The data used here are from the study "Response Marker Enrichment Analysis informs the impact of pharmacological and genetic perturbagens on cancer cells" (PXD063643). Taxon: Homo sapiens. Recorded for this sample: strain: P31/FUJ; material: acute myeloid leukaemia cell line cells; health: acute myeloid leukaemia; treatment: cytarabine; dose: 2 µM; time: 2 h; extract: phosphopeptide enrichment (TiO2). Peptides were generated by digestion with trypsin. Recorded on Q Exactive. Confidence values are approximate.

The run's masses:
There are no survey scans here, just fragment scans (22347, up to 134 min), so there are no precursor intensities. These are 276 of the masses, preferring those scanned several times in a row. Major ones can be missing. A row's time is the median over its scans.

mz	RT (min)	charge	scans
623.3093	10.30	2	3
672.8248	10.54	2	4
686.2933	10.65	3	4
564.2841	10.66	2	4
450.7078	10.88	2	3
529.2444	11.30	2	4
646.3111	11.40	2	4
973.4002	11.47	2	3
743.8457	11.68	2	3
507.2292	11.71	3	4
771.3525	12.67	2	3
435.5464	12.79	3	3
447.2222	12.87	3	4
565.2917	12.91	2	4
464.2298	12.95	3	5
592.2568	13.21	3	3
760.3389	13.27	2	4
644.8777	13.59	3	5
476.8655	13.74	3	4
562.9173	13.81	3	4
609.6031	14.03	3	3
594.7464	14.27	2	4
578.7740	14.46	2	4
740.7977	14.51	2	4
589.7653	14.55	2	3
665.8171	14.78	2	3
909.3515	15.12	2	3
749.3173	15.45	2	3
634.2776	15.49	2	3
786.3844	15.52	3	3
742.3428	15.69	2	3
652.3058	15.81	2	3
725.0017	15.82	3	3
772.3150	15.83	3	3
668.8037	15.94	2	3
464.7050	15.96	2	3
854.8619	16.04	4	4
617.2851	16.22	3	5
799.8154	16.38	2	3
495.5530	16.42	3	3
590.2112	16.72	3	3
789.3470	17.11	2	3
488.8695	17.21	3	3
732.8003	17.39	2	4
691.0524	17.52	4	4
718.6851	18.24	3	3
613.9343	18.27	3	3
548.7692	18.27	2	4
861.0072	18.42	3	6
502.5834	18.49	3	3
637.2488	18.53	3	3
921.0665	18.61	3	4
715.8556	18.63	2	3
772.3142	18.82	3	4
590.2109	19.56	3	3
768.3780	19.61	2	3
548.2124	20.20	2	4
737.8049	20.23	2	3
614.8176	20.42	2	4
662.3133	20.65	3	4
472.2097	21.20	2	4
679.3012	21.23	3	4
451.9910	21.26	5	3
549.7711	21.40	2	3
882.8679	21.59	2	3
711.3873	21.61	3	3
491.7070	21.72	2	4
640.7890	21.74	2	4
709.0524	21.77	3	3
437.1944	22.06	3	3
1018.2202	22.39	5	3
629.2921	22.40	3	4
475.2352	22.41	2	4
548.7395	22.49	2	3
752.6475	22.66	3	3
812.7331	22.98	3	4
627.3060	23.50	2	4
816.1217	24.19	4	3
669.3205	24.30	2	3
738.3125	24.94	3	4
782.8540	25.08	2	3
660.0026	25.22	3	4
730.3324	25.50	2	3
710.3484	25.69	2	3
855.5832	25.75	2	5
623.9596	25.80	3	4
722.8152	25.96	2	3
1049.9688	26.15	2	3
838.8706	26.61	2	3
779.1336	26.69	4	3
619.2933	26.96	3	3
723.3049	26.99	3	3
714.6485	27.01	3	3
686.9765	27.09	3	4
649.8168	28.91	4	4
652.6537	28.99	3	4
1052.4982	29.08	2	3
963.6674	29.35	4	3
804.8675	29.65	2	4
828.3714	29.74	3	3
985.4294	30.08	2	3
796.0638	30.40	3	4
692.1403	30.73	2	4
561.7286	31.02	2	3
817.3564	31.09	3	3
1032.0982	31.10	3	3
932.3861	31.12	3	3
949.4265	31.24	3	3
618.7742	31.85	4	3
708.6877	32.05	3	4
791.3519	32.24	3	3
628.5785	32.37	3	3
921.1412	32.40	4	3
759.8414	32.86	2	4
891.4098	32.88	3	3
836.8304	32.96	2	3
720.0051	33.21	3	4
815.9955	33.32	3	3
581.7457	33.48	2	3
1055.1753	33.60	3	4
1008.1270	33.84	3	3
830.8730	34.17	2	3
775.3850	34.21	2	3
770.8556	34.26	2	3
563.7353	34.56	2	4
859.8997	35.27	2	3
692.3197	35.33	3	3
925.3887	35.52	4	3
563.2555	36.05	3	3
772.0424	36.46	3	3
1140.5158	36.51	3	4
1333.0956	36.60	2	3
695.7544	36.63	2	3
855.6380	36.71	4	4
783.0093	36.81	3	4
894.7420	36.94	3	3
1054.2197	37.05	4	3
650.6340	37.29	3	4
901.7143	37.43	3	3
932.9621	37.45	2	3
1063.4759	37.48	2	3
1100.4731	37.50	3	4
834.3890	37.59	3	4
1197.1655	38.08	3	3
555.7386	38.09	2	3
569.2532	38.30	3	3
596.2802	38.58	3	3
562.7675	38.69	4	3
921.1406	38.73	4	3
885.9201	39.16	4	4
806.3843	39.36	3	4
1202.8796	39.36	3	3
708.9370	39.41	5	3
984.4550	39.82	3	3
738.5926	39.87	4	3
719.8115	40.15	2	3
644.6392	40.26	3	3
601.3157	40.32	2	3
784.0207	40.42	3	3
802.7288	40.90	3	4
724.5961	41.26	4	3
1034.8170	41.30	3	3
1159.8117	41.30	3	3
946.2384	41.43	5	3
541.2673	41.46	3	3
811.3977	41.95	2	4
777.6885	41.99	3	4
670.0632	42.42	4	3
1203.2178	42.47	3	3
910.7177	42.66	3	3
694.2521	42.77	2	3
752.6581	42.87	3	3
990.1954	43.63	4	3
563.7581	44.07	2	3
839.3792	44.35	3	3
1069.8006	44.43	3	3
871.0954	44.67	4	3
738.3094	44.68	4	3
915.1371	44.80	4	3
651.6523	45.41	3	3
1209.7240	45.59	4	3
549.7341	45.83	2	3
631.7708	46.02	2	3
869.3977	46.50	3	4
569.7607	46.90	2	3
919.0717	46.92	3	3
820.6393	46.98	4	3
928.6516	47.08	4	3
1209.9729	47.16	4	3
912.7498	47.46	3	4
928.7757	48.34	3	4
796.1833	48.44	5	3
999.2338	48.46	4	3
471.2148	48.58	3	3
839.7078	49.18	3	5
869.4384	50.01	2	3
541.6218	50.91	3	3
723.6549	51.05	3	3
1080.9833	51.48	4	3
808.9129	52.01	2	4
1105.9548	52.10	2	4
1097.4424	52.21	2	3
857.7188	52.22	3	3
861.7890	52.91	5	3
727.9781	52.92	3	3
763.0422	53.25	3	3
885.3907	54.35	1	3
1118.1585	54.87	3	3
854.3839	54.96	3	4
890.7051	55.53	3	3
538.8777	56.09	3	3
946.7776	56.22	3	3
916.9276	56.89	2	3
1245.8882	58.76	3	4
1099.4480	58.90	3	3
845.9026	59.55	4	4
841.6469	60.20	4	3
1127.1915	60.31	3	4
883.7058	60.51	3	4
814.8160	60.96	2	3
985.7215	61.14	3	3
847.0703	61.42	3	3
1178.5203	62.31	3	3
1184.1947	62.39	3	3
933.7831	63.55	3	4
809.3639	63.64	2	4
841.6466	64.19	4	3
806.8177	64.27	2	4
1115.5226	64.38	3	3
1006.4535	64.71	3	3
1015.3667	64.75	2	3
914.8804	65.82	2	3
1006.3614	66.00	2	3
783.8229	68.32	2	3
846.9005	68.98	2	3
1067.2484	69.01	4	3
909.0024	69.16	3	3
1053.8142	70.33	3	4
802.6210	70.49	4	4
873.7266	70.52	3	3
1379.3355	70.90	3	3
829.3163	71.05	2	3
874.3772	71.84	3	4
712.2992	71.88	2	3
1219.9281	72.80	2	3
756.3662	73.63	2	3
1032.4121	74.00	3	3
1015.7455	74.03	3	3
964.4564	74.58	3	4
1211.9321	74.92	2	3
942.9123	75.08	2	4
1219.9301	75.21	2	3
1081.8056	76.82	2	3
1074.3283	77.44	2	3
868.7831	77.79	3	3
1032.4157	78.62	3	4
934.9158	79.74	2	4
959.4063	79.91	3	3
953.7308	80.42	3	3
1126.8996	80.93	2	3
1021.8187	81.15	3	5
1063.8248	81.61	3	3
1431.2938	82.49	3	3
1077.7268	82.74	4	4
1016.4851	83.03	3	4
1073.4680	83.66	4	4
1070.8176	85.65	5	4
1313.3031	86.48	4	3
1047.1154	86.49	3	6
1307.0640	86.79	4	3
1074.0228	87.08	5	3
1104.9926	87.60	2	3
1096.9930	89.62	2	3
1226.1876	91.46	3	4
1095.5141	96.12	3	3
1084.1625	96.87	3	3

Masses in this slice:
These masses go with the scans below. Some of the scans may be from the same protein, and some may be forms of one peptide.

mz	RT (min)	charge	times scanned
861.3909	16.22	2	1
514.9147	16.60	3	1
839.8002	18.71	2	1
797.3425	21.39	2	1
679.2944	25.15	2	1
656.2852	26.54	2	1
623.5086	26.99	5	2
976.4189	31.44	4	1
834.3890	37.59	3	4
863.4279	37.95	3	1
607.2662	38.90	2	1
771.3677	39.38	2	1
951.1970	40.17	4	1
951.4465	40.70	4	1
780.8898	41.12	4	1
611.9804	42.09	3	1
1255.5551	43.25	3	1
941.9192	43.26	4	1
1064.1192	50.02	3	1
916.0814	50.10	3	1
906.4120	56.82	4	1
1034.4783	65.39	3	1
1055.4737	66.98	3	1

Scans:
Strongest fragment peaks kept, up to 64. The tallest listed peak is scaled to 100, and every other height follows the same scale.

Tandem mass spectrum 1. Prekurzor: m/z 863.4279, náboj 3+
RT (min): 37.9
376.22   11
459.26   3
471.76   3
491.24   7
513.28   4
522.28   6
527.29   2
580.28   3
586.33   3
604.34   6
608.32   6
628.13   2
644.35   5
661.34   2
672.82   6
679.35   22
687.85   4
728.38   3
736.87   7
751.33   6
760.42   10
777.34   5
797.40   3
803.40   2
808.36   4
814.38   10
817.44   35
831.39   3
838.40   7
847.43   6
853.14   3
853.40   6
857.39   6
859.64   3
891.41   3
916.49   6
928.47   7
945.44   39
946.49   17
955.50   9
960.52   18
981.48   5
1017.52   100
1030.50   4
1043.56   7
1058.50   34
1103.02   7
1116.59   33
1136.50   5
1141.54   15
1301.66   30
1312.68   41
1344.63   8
Peptide call: S[+79.9663]PRPTSAPAITQGQVAEGGVLDASAK
Estimated confidence: tentative
Next best: SPRPTS[+79.9663]APAITQGQVAEGGVLDASAK (speculative); SPRPT[+79.9663]SAPAITQGQVAEGGVLDASAK (speculative)
The site of the modification is ambiguous.
From: Protein 4.1 (EPB41, P11171)
Fragment ions, assuming the first: 376.22 y4; 491.24 y5; 580.28 b11^2; 586.33 y6-H2O; 608.32 b6-H3PO4; 672.82 b13^2; 679.35 b7-H3PO4; 687.85 b14-H3PO4^2; 760.42 y8; 777.34 b7; 817.44 y9; 847.43 b9-H3PO4; 928.47 y10-H2O; 946.49 y10; 960.52 b10-H3PO4; 1017.52 y11; 1058.50 b10; 1116.59 y12; 1141.54 b11-H2O; 1301.66 y14; 1344.63 b13

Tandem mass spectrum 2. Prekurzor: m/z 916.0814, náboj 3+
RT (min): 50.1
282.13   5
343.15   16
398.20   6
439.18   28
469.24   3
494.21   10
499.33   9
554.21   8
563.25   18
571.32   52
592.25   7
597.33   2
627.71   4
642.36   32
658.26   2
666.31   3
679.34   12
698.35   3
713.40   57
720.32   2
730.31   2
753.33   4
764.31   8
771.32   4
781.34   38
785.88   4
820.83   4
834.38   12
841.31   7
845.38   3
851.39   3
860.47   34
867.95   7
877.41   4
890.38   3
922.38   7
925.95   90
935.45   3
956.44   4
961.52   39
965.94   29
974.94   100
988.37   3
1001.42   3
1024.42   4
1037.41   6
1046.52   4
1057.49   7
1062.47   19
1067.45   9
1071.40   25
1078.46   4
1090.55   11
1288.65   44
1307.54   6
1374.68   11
Peptide call: none found

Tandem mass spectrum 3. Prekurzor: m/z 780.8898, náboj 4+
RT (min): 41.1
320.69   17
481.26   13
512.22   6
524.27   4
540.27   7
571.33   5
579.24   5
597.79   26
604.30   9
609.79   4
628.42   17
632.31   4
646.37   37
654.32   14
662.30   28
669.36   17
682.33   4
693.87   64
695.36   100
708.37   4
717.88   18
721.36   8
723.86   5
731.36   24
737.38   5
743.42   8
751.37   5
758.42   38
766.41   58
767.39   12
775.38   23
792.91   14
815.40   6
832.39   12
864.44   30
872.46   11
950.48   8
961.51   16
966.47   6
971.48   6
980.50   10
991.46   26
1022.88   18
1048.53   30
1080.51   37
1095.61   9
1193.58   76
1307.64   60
Peptide call: VKEVHDELEDLPSPPPPLS[+79.9663]PPPTTSPHK
Estimated confidence: good
From: Gephyrin (GPHN, Q9NQX3)
Fragment ions: 481.26 y9^2; 540.27 b9^2; 597.79 b10^2; 654.32 b11^2; 669.36 y13-H3PO4^2; 708.37 b6; 717.88 y14-H3PO4^2; 737.38 b13-H2O^2; 766.41 y15-H3PO4^2; 767.39 y7; 815.40 y15^2; 864.44 y8; 950.48 b8; 961.51 y9; 1080.51 b19^2; 1307.64 b11

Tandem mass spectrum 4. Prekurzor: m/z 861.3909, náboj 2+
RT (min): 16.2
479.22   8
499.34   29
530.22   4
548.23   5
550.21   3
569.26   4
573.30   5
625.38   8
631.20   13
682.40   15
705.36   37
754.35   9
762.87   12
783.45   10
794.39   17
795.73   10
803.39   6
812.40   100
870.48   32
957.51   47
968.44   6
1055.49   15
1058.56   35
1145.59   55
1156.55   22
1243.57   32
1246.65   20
Peptide call: VDYTSTSSTGGS[+79.9663]PVRK
Estimated confidence: good
From: E3 ubiquitin-protein ligase RBBP6 (RBBP6, Q7Z6E9)
Fragment ions: 479.22 b4; 499.34 y4; 548.23 b5-H2O; 573.30 y12-H3PO4^2; 625.38 y6-H3PO4; 682.40 y7-H3PO4; 705.36 y6-H2O; 754.35 y14^2; 762.87 y15-H3PO4^2; 783.45 y8-H3PO4; 812.40 p-H3PO4^2; 870.48 y9-H3PO4; 957.51 y10-H3PO4; 968.44 y9; 1055.49 y10; 1058.56 y11-H3PO4; 1145.59 y12-H3PO4; 1156.55 y11; 1243.57 y12; 1246.65 y13-H3PO4

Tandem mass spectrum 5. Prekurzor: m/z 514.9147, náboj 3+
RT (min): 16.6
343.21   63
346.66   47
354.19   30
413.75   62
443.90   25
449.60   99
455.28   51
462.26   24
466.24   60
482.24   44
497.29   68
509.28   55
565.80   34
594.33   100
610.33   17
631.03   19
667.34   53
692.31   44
Peptide call: DAKPPTGPSPAT[+79.9663]PAR
Estimated confidence: good
From: P2Y purinoceptor 2 (P2RY2, P41231)
Fragment ions: 343.21 y3; 346.66 y6^2; 466.24 b10-NH3^2; 497.29 y5-H3PO4; 565.80 y12-H3PO4^2; 594.33 y6-H3PO4; 610.33 b6; 667.34 b7; 692.31 y6

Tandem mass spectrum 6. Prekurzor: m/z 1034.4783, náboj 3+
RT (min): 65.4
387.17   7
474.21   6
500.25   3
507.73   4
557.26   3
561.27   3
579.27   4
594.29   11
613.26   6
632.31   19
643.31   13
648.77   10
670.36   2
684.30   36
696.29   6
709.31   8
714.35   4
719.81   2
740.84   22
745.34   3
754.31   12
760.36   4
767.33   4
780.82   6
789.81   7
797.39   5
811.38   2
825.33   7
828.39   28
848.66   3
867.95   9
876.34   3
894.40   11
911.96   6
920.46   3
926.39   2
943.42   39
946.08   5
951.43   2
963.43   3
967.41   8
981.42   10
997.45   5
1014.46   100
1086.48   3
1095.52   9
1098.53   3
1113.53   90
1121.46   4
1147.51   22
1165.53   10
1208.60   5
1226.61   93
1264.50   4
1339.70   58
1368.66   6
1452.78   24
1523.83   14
Peptide call: TTPPEAAQN[+0.9840]GQS[+79.9663]PM[+15.9949]AALILVADNAGGSHASK
Estimated confidence: fair
From: Interferon regulatory factor 2-binding protein 2 (IRF2BP2, Q7Z5L9), if the peptide is right
Fragment ions: 387.17 internal PM[+15.9949]AA; 500.25 internal PM[+15.9949]AAL; 507.73 y11^2; 557.26 y12^2; 594.29 internal PPEAAQ; 643.31 y7; 714.35 y8; 811.38 y9-NH3; 828.39 y9; 926.39 y10-NH3; 943.42 y10; 1014.46 y11; 1095.52 y12-H2O; 1113.53 y12; 1208.60 y13-H2O; 1226.61 y13; 1339.70 y14; 1452.78 y15; 1523.83 y16

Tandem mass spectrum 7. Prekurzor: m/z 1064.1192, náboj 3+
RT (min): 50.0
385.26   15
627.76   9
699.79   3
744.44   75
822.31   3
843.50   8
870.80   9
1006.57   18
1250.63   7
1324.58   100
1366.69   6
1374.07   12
Peptide call: TDEVPAGGSRS[+79.9663]EAEDEDDEDYVPYVPLR
Estimated confidence: speculative
Next best: TDEVPAGGS[+79.9663]RSEAEDEDDEDYVPYVPLR (speculative)
The site of the modification is ambiguous.
From: Probable ATP-dependent RNA helicase DDX41 (DDX41, Q9UJV9), if the peptide is right
Fragment ions, assuming the first: 385.26 y3; 744.44 y6; 843.50 y7; 1006.57 y8; 1250.63 y10; 1324.58 y24-H3PO4^2

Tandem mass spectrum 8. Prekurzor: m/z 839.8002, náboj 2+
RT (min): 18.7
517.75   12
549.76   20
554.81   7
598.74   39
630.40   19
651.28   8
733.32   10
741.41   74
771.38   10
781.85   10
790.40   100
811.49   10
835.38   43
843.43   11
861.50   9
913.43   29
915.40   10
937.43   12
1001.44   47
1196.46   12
Peptide call: NSNS[+79.9663]PPS[+79.9663]PSSM[+15.9949]NQR
Estimated confidence: fair
Next best: NS[+79.9663]NSPPS[+79.9663]PSSM[+15.9949]NQR (speculative)
The site of the modification is ambiguous.
From: Interferon regulatory factor 2-binding protein 2 (IRF2BP2, Q7Z5L9)
Fragment ions, assuming the first: 549.76 y10-H3PO4^2; 598.74 y10^2; 651.28 y5; 835.38 y7; 1001.44 y9-H3PO4; 1196.46 y10

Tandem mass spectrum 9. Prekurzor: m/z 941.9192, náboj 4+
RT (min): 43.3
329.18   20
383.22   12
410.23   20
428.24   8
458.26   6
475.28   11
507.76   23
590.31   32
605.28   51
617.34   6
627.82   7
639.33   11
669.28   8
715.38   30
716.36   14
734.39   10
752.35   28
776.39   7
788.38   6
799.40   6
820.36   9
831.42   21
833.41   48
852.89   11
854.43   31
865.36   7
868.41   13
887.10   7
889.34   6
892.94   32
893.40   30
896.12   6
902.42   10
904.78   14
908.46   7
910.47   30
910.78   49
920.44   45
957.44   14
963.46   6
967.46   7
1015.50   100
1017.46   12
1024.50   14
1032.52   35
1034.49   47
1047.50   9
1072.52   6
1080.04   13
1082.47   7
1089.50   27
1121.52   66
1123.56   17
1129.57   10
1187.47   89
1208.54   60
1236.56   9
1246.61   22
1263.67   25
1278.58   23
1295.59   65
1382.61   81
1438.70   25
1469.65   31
Peptide call: QSLVPAHPMAPPS[+79.9663]PSTTSSNNNSSSSSNSGWDQLSK
Estimated confidence: tentative
Next best: QSLVPAHPMAPPSPS[+79.9663]TTSSNNNSSSSSNSGWDQLSK (speculative); QSLVPAHPMAPPSPSTTS[+79.9663]SNNNSSSSSNSGWDQLSK (speculative); QSLVPAHPMAPPSPSTTSS[+79.9663]NNNSSSSSNSGWDQLSK (speculative)
The site of the modification is ambiguous.
From: RNA-binding motif, single-stranded-interacting protein 1 (RBMS1, P29558), if the peptide is right
Fragment ions, assuming the first: 329.18 b3; 410.23 b4-H2O; 458.26 y4-NH3; 475.28 y4; 507.76 b10-H2O^2; 590.31 y5; 605.28 internal PAHPMA; 715.38 b7-H2O; 716.36 b7-NH3; 776.39 y6; 833.41 y7; 902.42 y8-H2O; 920.44 y8; 1015.50 b10-NH3; 1017.46 y9-NH3; 1032.52 b10; 1034.49 y9; 1082.47 b21-H2O^2; 1121.52 y10; 1129.57 b11; 1208.54 y11; 1278.58 y12-NH3; 1295.59 y12; 1382.61 y13; 1469.65 y14

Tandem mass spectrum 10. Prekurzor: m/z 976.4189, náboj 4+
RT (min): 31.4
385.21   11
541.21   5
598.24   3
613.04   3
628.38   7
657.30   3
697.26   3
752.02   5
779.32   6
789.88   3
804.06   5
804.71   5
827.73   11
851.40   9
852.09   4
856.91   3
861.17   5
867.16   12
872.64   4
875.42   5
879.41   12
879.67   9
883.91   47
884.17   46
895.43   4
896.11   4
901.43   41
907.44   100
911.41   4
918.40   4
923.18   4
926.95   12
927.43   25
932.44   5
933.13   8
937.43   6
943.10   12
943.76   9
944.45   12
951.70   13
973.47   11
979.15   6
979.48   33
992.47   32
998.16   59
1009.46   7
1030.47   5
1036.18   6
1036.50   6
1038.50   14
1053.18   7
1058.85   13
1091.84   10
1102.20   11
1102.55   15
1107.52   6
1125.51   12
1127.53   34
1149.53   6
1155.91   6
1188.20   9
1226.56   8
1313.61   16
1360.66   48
Peptide call: SS[+79.9663]SC[+57.0215]ES[+79.9663]LGSQPAAARPPSVDSLSSASTSHSENSVHTK
Estimated confidence: speculative
Next best: SSS[+79.9663]C[+57.0215]ES[+79.9663]LGSQPAAARPPSVDSLSSASTSHSENSVHTK (speculative); SS[+79.9663]S[+79.9663]C[+57.0215]ESLGSQPAAARPPSVDSLSSASTSHSENSVHTK (speculative); SS[+79.9663]SC[+57.0215]ESLGS[+79.9663]QPAAARPPSVDSLSSASTSHSENSVHTK (speculative)
The site of the modification is ambiguous.
From: Phosphatidylinositol-3,5-bisphosphate 3-phosphatase MTMR2 (MTMR2, Q13614), if the peptide is right
Fragment ions, assuming the first: 385.21 y3; 657.30 y12^2; 752.02 y22^3; 804.06 y23^3; 827.73 y24^3; 851.40 y25^3; 901.43 y8; 907.44 y27^3; 937.43 y18^2; 979.15 y29^3; 998.16 y30^3; 1030.47 y20^2; 1038.50 y9; 1107.52 y10-H2O; 1125.51 y10; 1127.53 y22^2; 1226.56 y11; 1313.61 y12; 1360.66 y27^2

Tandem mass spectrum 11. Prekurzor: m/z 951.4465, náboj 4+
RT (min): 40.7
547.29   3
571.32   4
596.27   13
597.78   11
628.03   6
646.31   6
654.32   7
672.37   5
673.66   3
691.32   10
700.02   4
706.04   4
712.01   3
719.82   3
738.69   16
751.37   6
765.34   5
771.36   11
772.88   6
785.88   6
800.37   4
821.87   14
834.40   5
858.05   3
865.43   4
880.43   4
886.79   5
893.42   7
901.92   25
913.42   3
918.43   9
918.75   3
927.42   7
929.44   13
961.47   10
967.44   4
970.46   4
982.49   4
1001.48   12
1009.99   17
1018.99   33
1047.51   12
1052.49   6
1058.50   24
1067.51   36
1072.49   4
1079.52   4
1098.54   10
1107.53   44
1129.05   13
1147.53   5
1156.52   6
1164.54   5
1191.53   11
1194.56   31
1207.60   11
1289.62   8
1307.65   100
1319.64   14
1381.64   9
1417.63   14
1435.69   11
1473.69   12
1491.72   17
Peptide call: VKEVHDELEDLPSPPPPLS[+79.9663]PPPTTS[+79.9663]PHKQTEDK as its M+1 isotope
Estimated confidence: speculative
Next best: VKEVHDELEDLPS[+79.9663]PPPPLSPPPTTS[+79.9663]PHKQTEDK as its M+1 isotope (speculative)
The site of the modification is ambiguous.
From: Gephyrin (GPHN, Q9NQX3), if the peptide is right
Fragment ions, assuming the first: 597.78 b10^2; 654.32 b11^2; 691.32 b6-NH3; 772.88 y14-H3PO4^2; 785.88 b14-H2O^2; 821.87 y14^2; 834.40 b15-H2O^2; 961.47 y17-H3PO4^2; 982.49 y8; 1009.99 y18-H3PO4^2; 1058.50 y19-H3PO4^2; 1079.52 b9; 1129.05 b20^2; 1194.56 b10; 1289.62 b11-H2O; 1307.65 b11; 1417.63 y25-H2O^2; 1473.69 b13-H2O; 1491.72 b13

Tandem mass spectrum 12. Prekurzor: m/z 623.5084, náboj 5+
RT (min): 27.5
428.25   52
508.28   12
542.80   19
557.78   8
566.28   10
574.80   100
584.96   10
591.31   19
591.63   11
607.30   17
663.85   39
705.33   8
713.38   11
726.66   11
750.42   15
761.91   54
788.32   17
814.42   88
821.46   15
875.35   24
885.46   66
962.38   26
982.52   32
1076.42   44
Peptide call: STAQQELDGKPAS[+79.9663]PTPVIVASHTANKEEK
Estimated confidence: speculative
Next best: STAQQELDGKPASPT[+79.9663]PVIVASHTANKEEK (speculative); S[+79.9663]TAQQELDGKPASPTPVIVASHTANKEEK (speculative); ST[+79.9663]AQQELDGKPASPTPVIVASHTANKEEK (speculative)
The site of the modification is ambiguous.
From: Coatomer subunit beta' (COPB2, P35606), if the peptide is right
Fragment ions, assuming the first: 508.28 y14^3; 557.78 y10^2; 607.30 y11^2; 663.85 y12^2; 713.38 y13^2; 761.91 y14^2

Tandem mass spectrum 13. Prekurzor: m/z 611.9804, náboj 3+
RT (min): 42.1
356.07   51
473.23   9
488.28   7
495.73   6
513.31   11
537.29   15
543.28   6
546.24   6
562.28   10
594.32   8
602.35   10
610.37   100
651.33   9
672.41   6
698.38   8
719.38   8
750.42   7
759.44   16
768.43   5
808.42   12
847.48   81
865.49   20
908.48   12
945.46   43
Peptide call: AFGSGIDIKPGT[+79.9663]PPIAGR
Estimated confidence: good
From: Protein PRRC2C (PRRC2C, Q9Y520)
Fragment ions: 473.23 y9^2; 513.31 y5; 537.29 y10^2; 602.35 y12-H3PO4^2; 610.37 y6; 651.33 y12^2; 750.42 y8-H3PO4; 759.44 y16-H3PO4^2; 808.42 y16^2; 847.48 y9-H3PO4; 945.46 y9

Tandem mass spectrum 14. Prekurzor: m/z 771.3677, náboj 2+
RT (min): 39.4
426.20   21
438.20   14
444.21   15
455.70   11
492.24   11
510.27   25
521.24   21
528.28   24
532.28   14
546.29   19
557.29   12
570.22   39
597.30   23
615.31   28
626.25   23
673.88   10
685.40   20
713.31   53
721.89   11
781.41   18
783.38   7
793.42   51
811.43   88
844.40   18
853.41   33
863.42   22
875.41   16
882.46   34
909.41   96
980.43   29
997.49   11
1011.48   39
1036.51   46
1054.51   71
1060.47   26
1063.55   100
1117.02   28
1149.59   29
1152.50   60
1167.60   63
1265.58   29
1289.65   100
Peptide call: YLLGDAPVS[+79.9663]PSSQK
Estimated confidence: tentative
Next best: YLLGDAPVSPSS[+79.9663]QK (speculative); YLLGDAPVSPS[+79.9663]SQK (speculative)
The site of the modification is ambiguous.
From: Telomeric repeat-binding factor 2-interacting protein 1 (TERF2IP, Q9NYB0)
Fragment ions, assuming the first: 528.28 y5-H2O; 546.29 y5; 615.31 b6-H2O; 811.43 b8-H2O; 882.46 y9-H3PO4; 909.41 y8; 980.43 y9; 997.49 y10-H3PO4; 1054.51 y11-H3PO4; 1152.50 y11; 1167.60 y12-H3PO4; 1265.58 y12

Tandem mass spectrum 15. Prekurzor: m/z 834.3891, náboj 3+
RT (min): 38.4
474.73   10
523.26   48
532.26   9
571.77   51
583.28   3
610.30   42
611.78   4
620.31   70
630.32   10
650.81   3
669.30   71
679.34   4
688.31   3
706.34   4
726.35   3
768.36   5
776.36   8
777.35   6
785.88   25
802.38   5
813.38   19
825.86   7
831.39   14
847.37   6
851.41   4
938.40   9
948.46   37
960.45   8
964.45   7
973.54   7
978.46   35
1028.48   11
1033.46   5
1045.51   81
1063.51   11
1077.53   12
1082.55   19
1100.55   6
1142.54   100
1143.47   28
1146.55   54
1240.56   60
Peptide call: IPM[+15.9949]TPTSSFVSPPPPTAS[+79.9663]PHSNR
Estimated confidence: tentative
Next best: IPM[+15.9949]TPTSSFVSPPPPT[+79.9663]ASPHSNR (tentative)
The site of the modification is ambiguous.
From: Interferon regulatory factor 2-binding protein 2 (IRF2BP2, Q7Z5L9)
Fragment ions, assuming the first: 474.73 y9-H3PO4^2; 523.26 y10-H3PO4^2; 610.30 y5; 611.78 y11-H2O^2; 620.31 y12-H3PO4^2; 669.30 y12^2; 679.34 y6-H3PO4; 726.35 b7-H2O; 813.38 b8-H2O; 831.39 b8; 851.41 y8-H3PO4; 948.46 y9-H3PO4; 960.45 b9-H2O; 964.45 y18-H2O^2; 978.46 b9; 1045.51 y10-H3PO4; 1077.53 b10; 1100.55 b11-CH4SO; 1143.47 y10; 1146.55 b11-H2O; 1240.56 y11

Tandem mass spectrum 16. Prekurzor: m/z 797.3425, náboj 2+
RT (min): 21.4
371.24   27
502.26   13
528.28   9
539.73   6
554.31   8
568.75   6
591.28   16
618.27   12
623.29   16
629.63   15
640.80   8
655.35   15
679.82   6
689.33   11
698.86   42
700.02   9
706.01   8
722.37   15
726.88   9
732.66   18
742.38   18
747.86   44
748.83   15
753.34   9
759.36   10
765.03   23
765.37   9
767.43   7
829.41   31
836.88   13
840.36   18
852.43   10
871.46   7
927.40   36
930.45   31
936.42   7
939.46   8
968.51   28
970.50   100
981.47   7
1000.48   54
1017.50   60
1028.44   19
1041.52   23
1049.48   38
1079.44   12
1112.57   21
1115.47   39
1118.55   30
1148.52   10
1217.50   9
Relative to scan 4, the neutral mass is about 128.10 Da lighter. Moved by the same mass: that scan's y4 to 371.24 (y3 here), y9 to 840.36 (y8 here), y10 to 927.40 (y9 here), y11 to 1028.44 (y10 here), y12 to 1115.47 (y11 here).
Peptide call: VDYTSTSSTGGS[+79.9663]PVR
Estimated confidence: good
From: E3 ubiquitin-protein ligase RBBP6 (RBBP6, Q7Z6E9)
Fragment ions: 371.24 y3; 655.35 y7-H3PO4; 742.38 y8-H3PO4; 829.41 y9-H3PO4; 840.36 y8; 927.40 y9; 930.45 y10-H3PO4; 1017.50 y11-H3PO4; 1028.44 y10; 1115.47 y11; 1118.55 y12-H3PO4

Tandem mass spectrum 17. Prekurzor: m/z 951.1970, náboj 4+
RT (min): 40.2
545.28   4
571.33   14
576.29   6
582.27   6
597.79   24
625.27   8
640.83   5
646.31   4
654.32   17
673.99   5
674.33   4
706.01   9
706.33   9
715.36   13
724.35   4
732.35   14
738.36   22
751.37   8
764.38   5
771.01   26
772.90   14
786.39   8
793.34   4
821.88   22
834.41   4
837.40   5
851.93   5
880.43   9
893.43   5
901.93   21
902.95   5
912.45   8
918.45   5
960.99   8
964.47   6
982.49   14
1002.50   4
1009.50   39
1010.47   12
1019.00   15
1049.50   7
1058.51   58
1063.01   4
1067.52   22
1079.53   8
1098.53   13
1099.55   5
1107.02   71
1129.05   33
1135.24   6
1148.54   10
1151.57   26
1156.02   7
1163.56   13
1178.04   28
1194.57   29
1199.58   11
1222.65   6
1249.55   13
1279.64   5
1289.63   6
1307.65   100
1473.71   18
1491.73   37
Against scan 3, the neutral mass is about 681.23 Da heavier. Shared peaks include scan 3's b10^2, b11 and b11^2. Shifted by that mass, divided by the ion's charge: that scan's y9^2 to 821.88 (y14^2 here), y15^2 to 1156.02 (y20^2 here).
Peptide call: VKEVHDELEDLPSPPPPLS[+79.9663]PPPTTS[+79.9663]PHKQTEDK
Estimated confidence: fair
Next best: VKEVHDELEDLPSPPPPLS[+79.9663]PPPTT[+79.9663]SPHKQTEDK (speculative); VKEVHDELEDLPSPPPPLS[+79.9663]PPPT[+79.9663]TSPHKQTEDK (speculative)
The site of the modification is ambiguous.
From: Gephyrin (GPHN, Q9NQX3)
Fragment ions, assuming the first: 597.79 b10^2; 654.32 b11^2; 771.01 y20^3; 772.90 y14-H3PO4^2; 786.39 b14-NH3^2; 821.88 y14^2; 834.41 b15-H2O^2; 837.40 b7; 964.47 y8-H2O; 982.49 y8; 1058.51 y19-H3PO4^2; 1079.53 b9; 1107.02 y20-H3PO4^2; 1129.05 b20^2; 1156.02 y20^2; 1194.57 b10; 1289.63 b11-H2O; 1307.65 b11; 1473.71 b13-H2O; 1491.73 b13

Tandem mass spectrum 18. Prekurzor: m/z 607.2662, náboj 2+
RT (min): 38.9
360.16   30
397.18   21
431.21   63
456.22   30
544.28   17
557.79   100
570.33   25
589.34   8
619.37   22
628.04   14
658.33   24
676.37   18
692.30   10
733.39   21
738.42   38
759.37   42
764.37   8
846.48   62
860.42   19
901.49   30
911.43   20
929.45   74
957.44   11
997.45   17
Peptide call: SVS[+79.9663]TTNIAGHF
Estimated confidence: tentative
Next best: S[+79.9663]VSTTNIAGHF (tentative)
The site of the modification is ambiguous.
From: Rho guanine nucleotide exchange factor 2 (ARHGEF2, Q92974)
Fragment ions, assuming the first: 360.16 y3; 431.21 y4; 544.28 y5; 658.33 y6; 759.37 y7; 860.42 y8; 929.45 y9-H3PO4

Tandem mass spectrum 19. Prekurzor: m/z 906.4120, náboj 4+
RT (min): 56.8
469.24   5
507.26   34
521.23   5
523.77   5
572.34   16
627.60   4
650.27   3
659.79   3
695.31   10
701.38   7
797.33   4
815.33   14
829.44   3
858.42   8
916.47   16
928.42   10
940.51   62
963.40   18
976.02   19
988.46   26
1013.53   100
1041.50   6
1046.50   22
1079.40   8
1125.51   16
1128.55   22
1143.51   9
Peptide call: EVDPSTGELQSLQM[+15.9949]PES[+79.9663]EGPSSLDPSQEGPTGLK
Estimated confidence: speculative
Next best: EVDPSTGELQSLQM[+15.9949]PESEGPSS[+79.9663]LDPSQEGPTGLK (speculative); EVDPSTGELQSLQM[+15.9949]PESEGPS[+79.9663]SLDPSQEGPTGLK (speculative); EVDPSTGELQS[+79.9663]LQM[+15.9949]PESEGPSSLDPSQEGPTGLK (speculative)
The site of the modification is ambiguous.
From: Sequestosome-1 (SQSTM1, Q13501)
Fragment ions, assuming the first: 507.26 y10^2; 572.34 y6; 701.38 y7; 797.33 b8-H2O; 815.33 b8; 829.44 y8; 916.47 y9; 928.42 b9; 1013.53 y10; 1125.51 b11-H2O; 1128.55 y11; 1143.51 b11

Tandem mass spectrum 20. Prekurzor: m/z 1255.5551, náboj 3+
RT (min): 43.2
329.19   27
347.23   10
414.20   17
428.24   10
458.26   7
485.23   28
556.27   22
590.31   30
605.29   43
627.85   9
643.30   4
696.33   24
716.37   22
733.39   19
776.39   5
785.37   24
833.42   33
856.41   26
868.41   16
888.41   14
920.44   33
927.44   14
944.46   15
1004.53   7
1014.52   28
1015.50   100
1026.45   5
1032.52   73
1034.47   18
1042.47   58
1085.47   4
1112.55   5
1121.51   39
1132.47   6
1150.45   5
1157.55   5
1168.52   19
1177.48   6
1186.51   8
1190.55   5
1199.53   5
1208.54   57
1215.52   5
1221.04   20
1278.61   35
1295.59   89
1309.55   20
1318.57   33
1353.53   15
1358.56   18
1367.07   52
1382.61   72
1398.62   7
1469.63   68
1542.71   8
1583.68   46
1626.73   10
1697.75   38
Peptide call: QSLVPAHPMAPPS[+79.9663]PSTTSSNNNSSSSSNSGWDQLSK
Estimated confidence: fair
Next best: QSLVPAHPMAPPSPS[+79.9663]TTSSNNNSSSSSNSGWDQLSK (speculative); QSLVPAHPMAPPSPSTTS[+79.9663]SNNNSSSSSNSGWDQLSK (speculative); QSLVPAHPMAPPSPSTTSS[+79.9663]NNNSSSSSNSGWDQLSK (speculative)
The site of the modification is ambiguous.
From: RNA-binding motif, single-stranded-interacting protein 1 (RBMS1, P29558)
Fragment ions, assuming the first: 329.19 b3; 347.23 y3; 428.24 b4; 458.26 y4-NH3; 590.31 y5; 605.29 internal PAHPMA; 716.37 b7-NH3; 733.39 b7; 776.39 y6; 833.42 y7; 920.44 y8; 944.46 b9-NH3; 1004.53 a10; 1014.52 b10-H2O; 1015.50 b10-NH3; 1032.52 b10; 1034.47 y9; 1042.47 b21-H3PO4^2; 1085.47 y21-H2O^2; 1112.55 b11-NH3; 1121.51 y10; 1177.48 y23-H2O^2; 1186.51 y23^2; 1190.55 y11-H2O; 1208.54 y11; 1221.04 y24-H3PO4^2; 1295.59 y12; 1309.55 y25-H2O^2; 1358.56 y26-NH3^2; 1367.07 y26^2; 1382.61 y13; 1469.63 y14; 1583.68 y15; 1697.75 y16

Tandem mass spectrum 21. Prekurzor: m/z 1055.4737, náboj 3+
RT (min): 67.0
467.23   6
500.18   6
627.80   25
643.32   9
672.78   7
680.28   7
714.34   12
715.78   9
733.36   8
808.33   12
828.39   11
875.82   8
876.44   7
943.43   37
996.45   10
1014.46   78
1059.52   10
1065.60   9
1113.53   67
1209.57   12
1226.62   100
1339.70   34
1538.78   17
Peptide call: TT[+79.9663]PPEAAQNGQS[+79.9663]PMAALILVADNAGGSHASK
Estimated confidence: fair
Next best: T[+79.9663]TPPEAAQNGQS[+79.9663]PMAALILVADNAGGSHASK (speculative)
The site of the modification is ambiguous.
From: Interferon regulatory factor 2-binding protein 2 (IRF2BP2, Q7Z5L9)
Fragment ions, assuming the first: 643.32 y7; 828.39 y9; 943.43 y10; 996.45 y11-H2O; 1014.46 y11; 1059.52 y21^2; 1113.53 y12; 1209.57 y13-NH3; 1226.62 y13; 1339.70 y14

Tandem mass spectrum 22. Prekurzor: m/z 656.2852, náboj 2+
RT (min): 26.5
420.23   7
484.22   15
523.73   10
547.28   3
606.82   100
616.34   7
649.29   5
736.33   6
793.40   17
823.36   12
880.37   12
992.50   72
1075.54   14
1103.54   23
Peptide call: C[+57.0215]NTLSSPNQYQ
Estimated confidence: good
From: T-cell antigen CD7 (CD7, P09564)
Fragment ions: 649.29 y5; 736.33 y6; 823.36 y7

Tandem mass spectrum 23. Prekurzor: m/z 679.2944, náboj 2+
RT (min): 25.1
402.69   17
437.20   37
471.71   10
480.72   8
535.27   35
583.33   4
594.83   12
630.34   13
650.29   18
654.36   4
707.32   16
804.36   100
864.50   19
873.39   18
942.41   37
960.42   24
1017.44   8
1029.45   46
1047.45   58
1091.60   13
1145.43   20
Peptide call: VLSSS[+79.9663]PGDSC[+57.0215]LR
Estimated confidence: good
From: Pumilio homolog 1 (PUM1, Q14671)
Fragment ions: 402.69 y7^2; 437.20 y8-H3PO4^2; 535.27 y4; 650.29 y5; 707.32 y6; 804.36 y7; 873.39 y8-H3PO4; 960.42 y9-H3PO4; 1047.45 y10-H3PO4; 1145.43 y10

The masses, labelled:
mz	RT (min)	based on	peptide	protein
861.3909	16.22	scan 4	VDYTSTSSTGGS[+79.9663]PVRK	RBBP6
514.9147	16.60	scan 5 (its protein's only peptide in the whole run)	DAKPPTGPSPAT[+79.9663]PAR	P2RY2 (rests on one peptide)
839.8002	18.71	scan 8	NSNS[+79.9663]PPS[+79.9663]PSSM[+15.9949]NQR (site uncertain)	IRF2BP2
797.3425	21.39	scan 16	VDYTSTSSTGGS[+79.9663]PVR	RBBP6
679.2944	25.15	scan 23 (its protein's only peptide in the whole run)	VLSSS[+79.9663]PGDSC[+57.0215]LR	PUM1 (rests on one peptide)
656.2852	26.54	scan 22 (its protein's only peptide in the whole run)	C[+57.0215]NTLSSPNQYQ	CD7 (rests on one peptide)
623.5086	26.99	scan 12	STAQQELDGKPAS[+79.9663]PTPVIVASHTANKEEK (only a guess)	COPB2, if the peptide is right
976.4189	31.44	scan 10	SS[+79.9663]SC[+57.0215]ES[+79.9663]LGSQPAAARPPSVDSLSSASTSHSENSVHTK (only a guess)	MTMR2, if the peptide is right
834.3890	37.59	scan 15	IPM[+15.9949]TPTSSFVSPPPPTAS[+79.9663]PHSNR (site uncertain)	IRF2BP2
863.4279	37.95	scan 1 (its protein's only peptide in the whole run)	S[+79.9663]PRPTSAPAITQGQVAEGGVLDASAK (site uncertain)	EPB41 (rests on one peptide)
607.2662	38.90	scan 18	SVS[+79.9663]TTNIAGHF (site uncertain)	ARHGEF2
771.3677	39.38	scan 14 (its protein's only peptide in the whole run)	YLLGDAPVS[+79.9663]PSSQK (site uncertain)	TERF2IP (rests on one peptide)
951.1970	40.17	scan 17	VKEVHDELEDLPSPPPPLS[+79.9663]PPPTTS[+79.9663]PHKQTEDK (site uncertain)	GPHN
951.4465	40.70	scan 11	VKEVHDELEDLPSPPPPLS[+79.9663]PPPTTS[+79.9663]PHKQTEDK as its M+1 isotope (only a guess)	GPHN, if the peptide is right
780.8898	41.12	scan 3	VKEVHDELEDLPSPPPPLS[+79.9663]PPPTTSPHK	GPHN
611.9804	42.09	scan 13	AFGSGIDIKPGT[+79.9663]PPIAGR	PRRC2C
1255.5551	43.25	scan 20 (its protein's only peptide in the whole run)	QSLVPAHPMAPPS[+79.9663]PSTTSSNNNSSSSSNSGWDQLSK (site uncertain)	RBMS1 (rests on one peptide)
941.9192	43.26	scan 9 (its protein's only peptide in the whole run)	QSLVPAHPMAPPS[+79.9663]PSTTSSNNNSSSSSNSGWDQLSK (uncertain)	RBMS1, if the peptide is right (rests on one peptide)
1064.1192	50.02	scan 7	TDEVPAGGSRS[+79.9663]EAEDEDDEDYVPYVPLR (only a guess)	DDX41, if the peptide is right
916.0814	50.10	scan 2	no label	-
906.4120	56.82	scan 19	EVDPSTGELQSLQM[+15.9949]PES[+79.9663]EGPSSLDPSQEGPTGLK (site uncertain)	SQSTM1
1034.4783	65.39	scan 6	TTPPEAAQN[+0.9840]GQS[+79.9663]PM[+15.9949]AALILVADNAGGSHASK (uncertain)	IRF2BP2, if the peptide is right
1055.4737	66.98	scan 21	TT[+79.9663]PPEAAQNGQS[+79.9663]PMAALILVADNAGGSHASK (site uncertain)	IRF2BP2

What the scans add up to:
- Scans 3 and 17: 2 peptides of Gephyrin (GPHN, Q9NQX3). These scans cover residues 176-208 of its 736 residues. Scan 11 may belong here too.
- Scans 4 and 16: 2 peptides of E3 ubiquitin-protein ligase RBBP6 (RBBP6, Q7Z6E9). These scans cover residues 1266-1281 of its 1792 residues.
- Scans 8, 15 and 21: 3 peptides of Interferon regulatory factor 2-binding protein 2 (IRF2BP2, Q7Z5L9). These scans cover residues 389-442 and 454-467 of its 587 residues. Scan 6 may belong here too.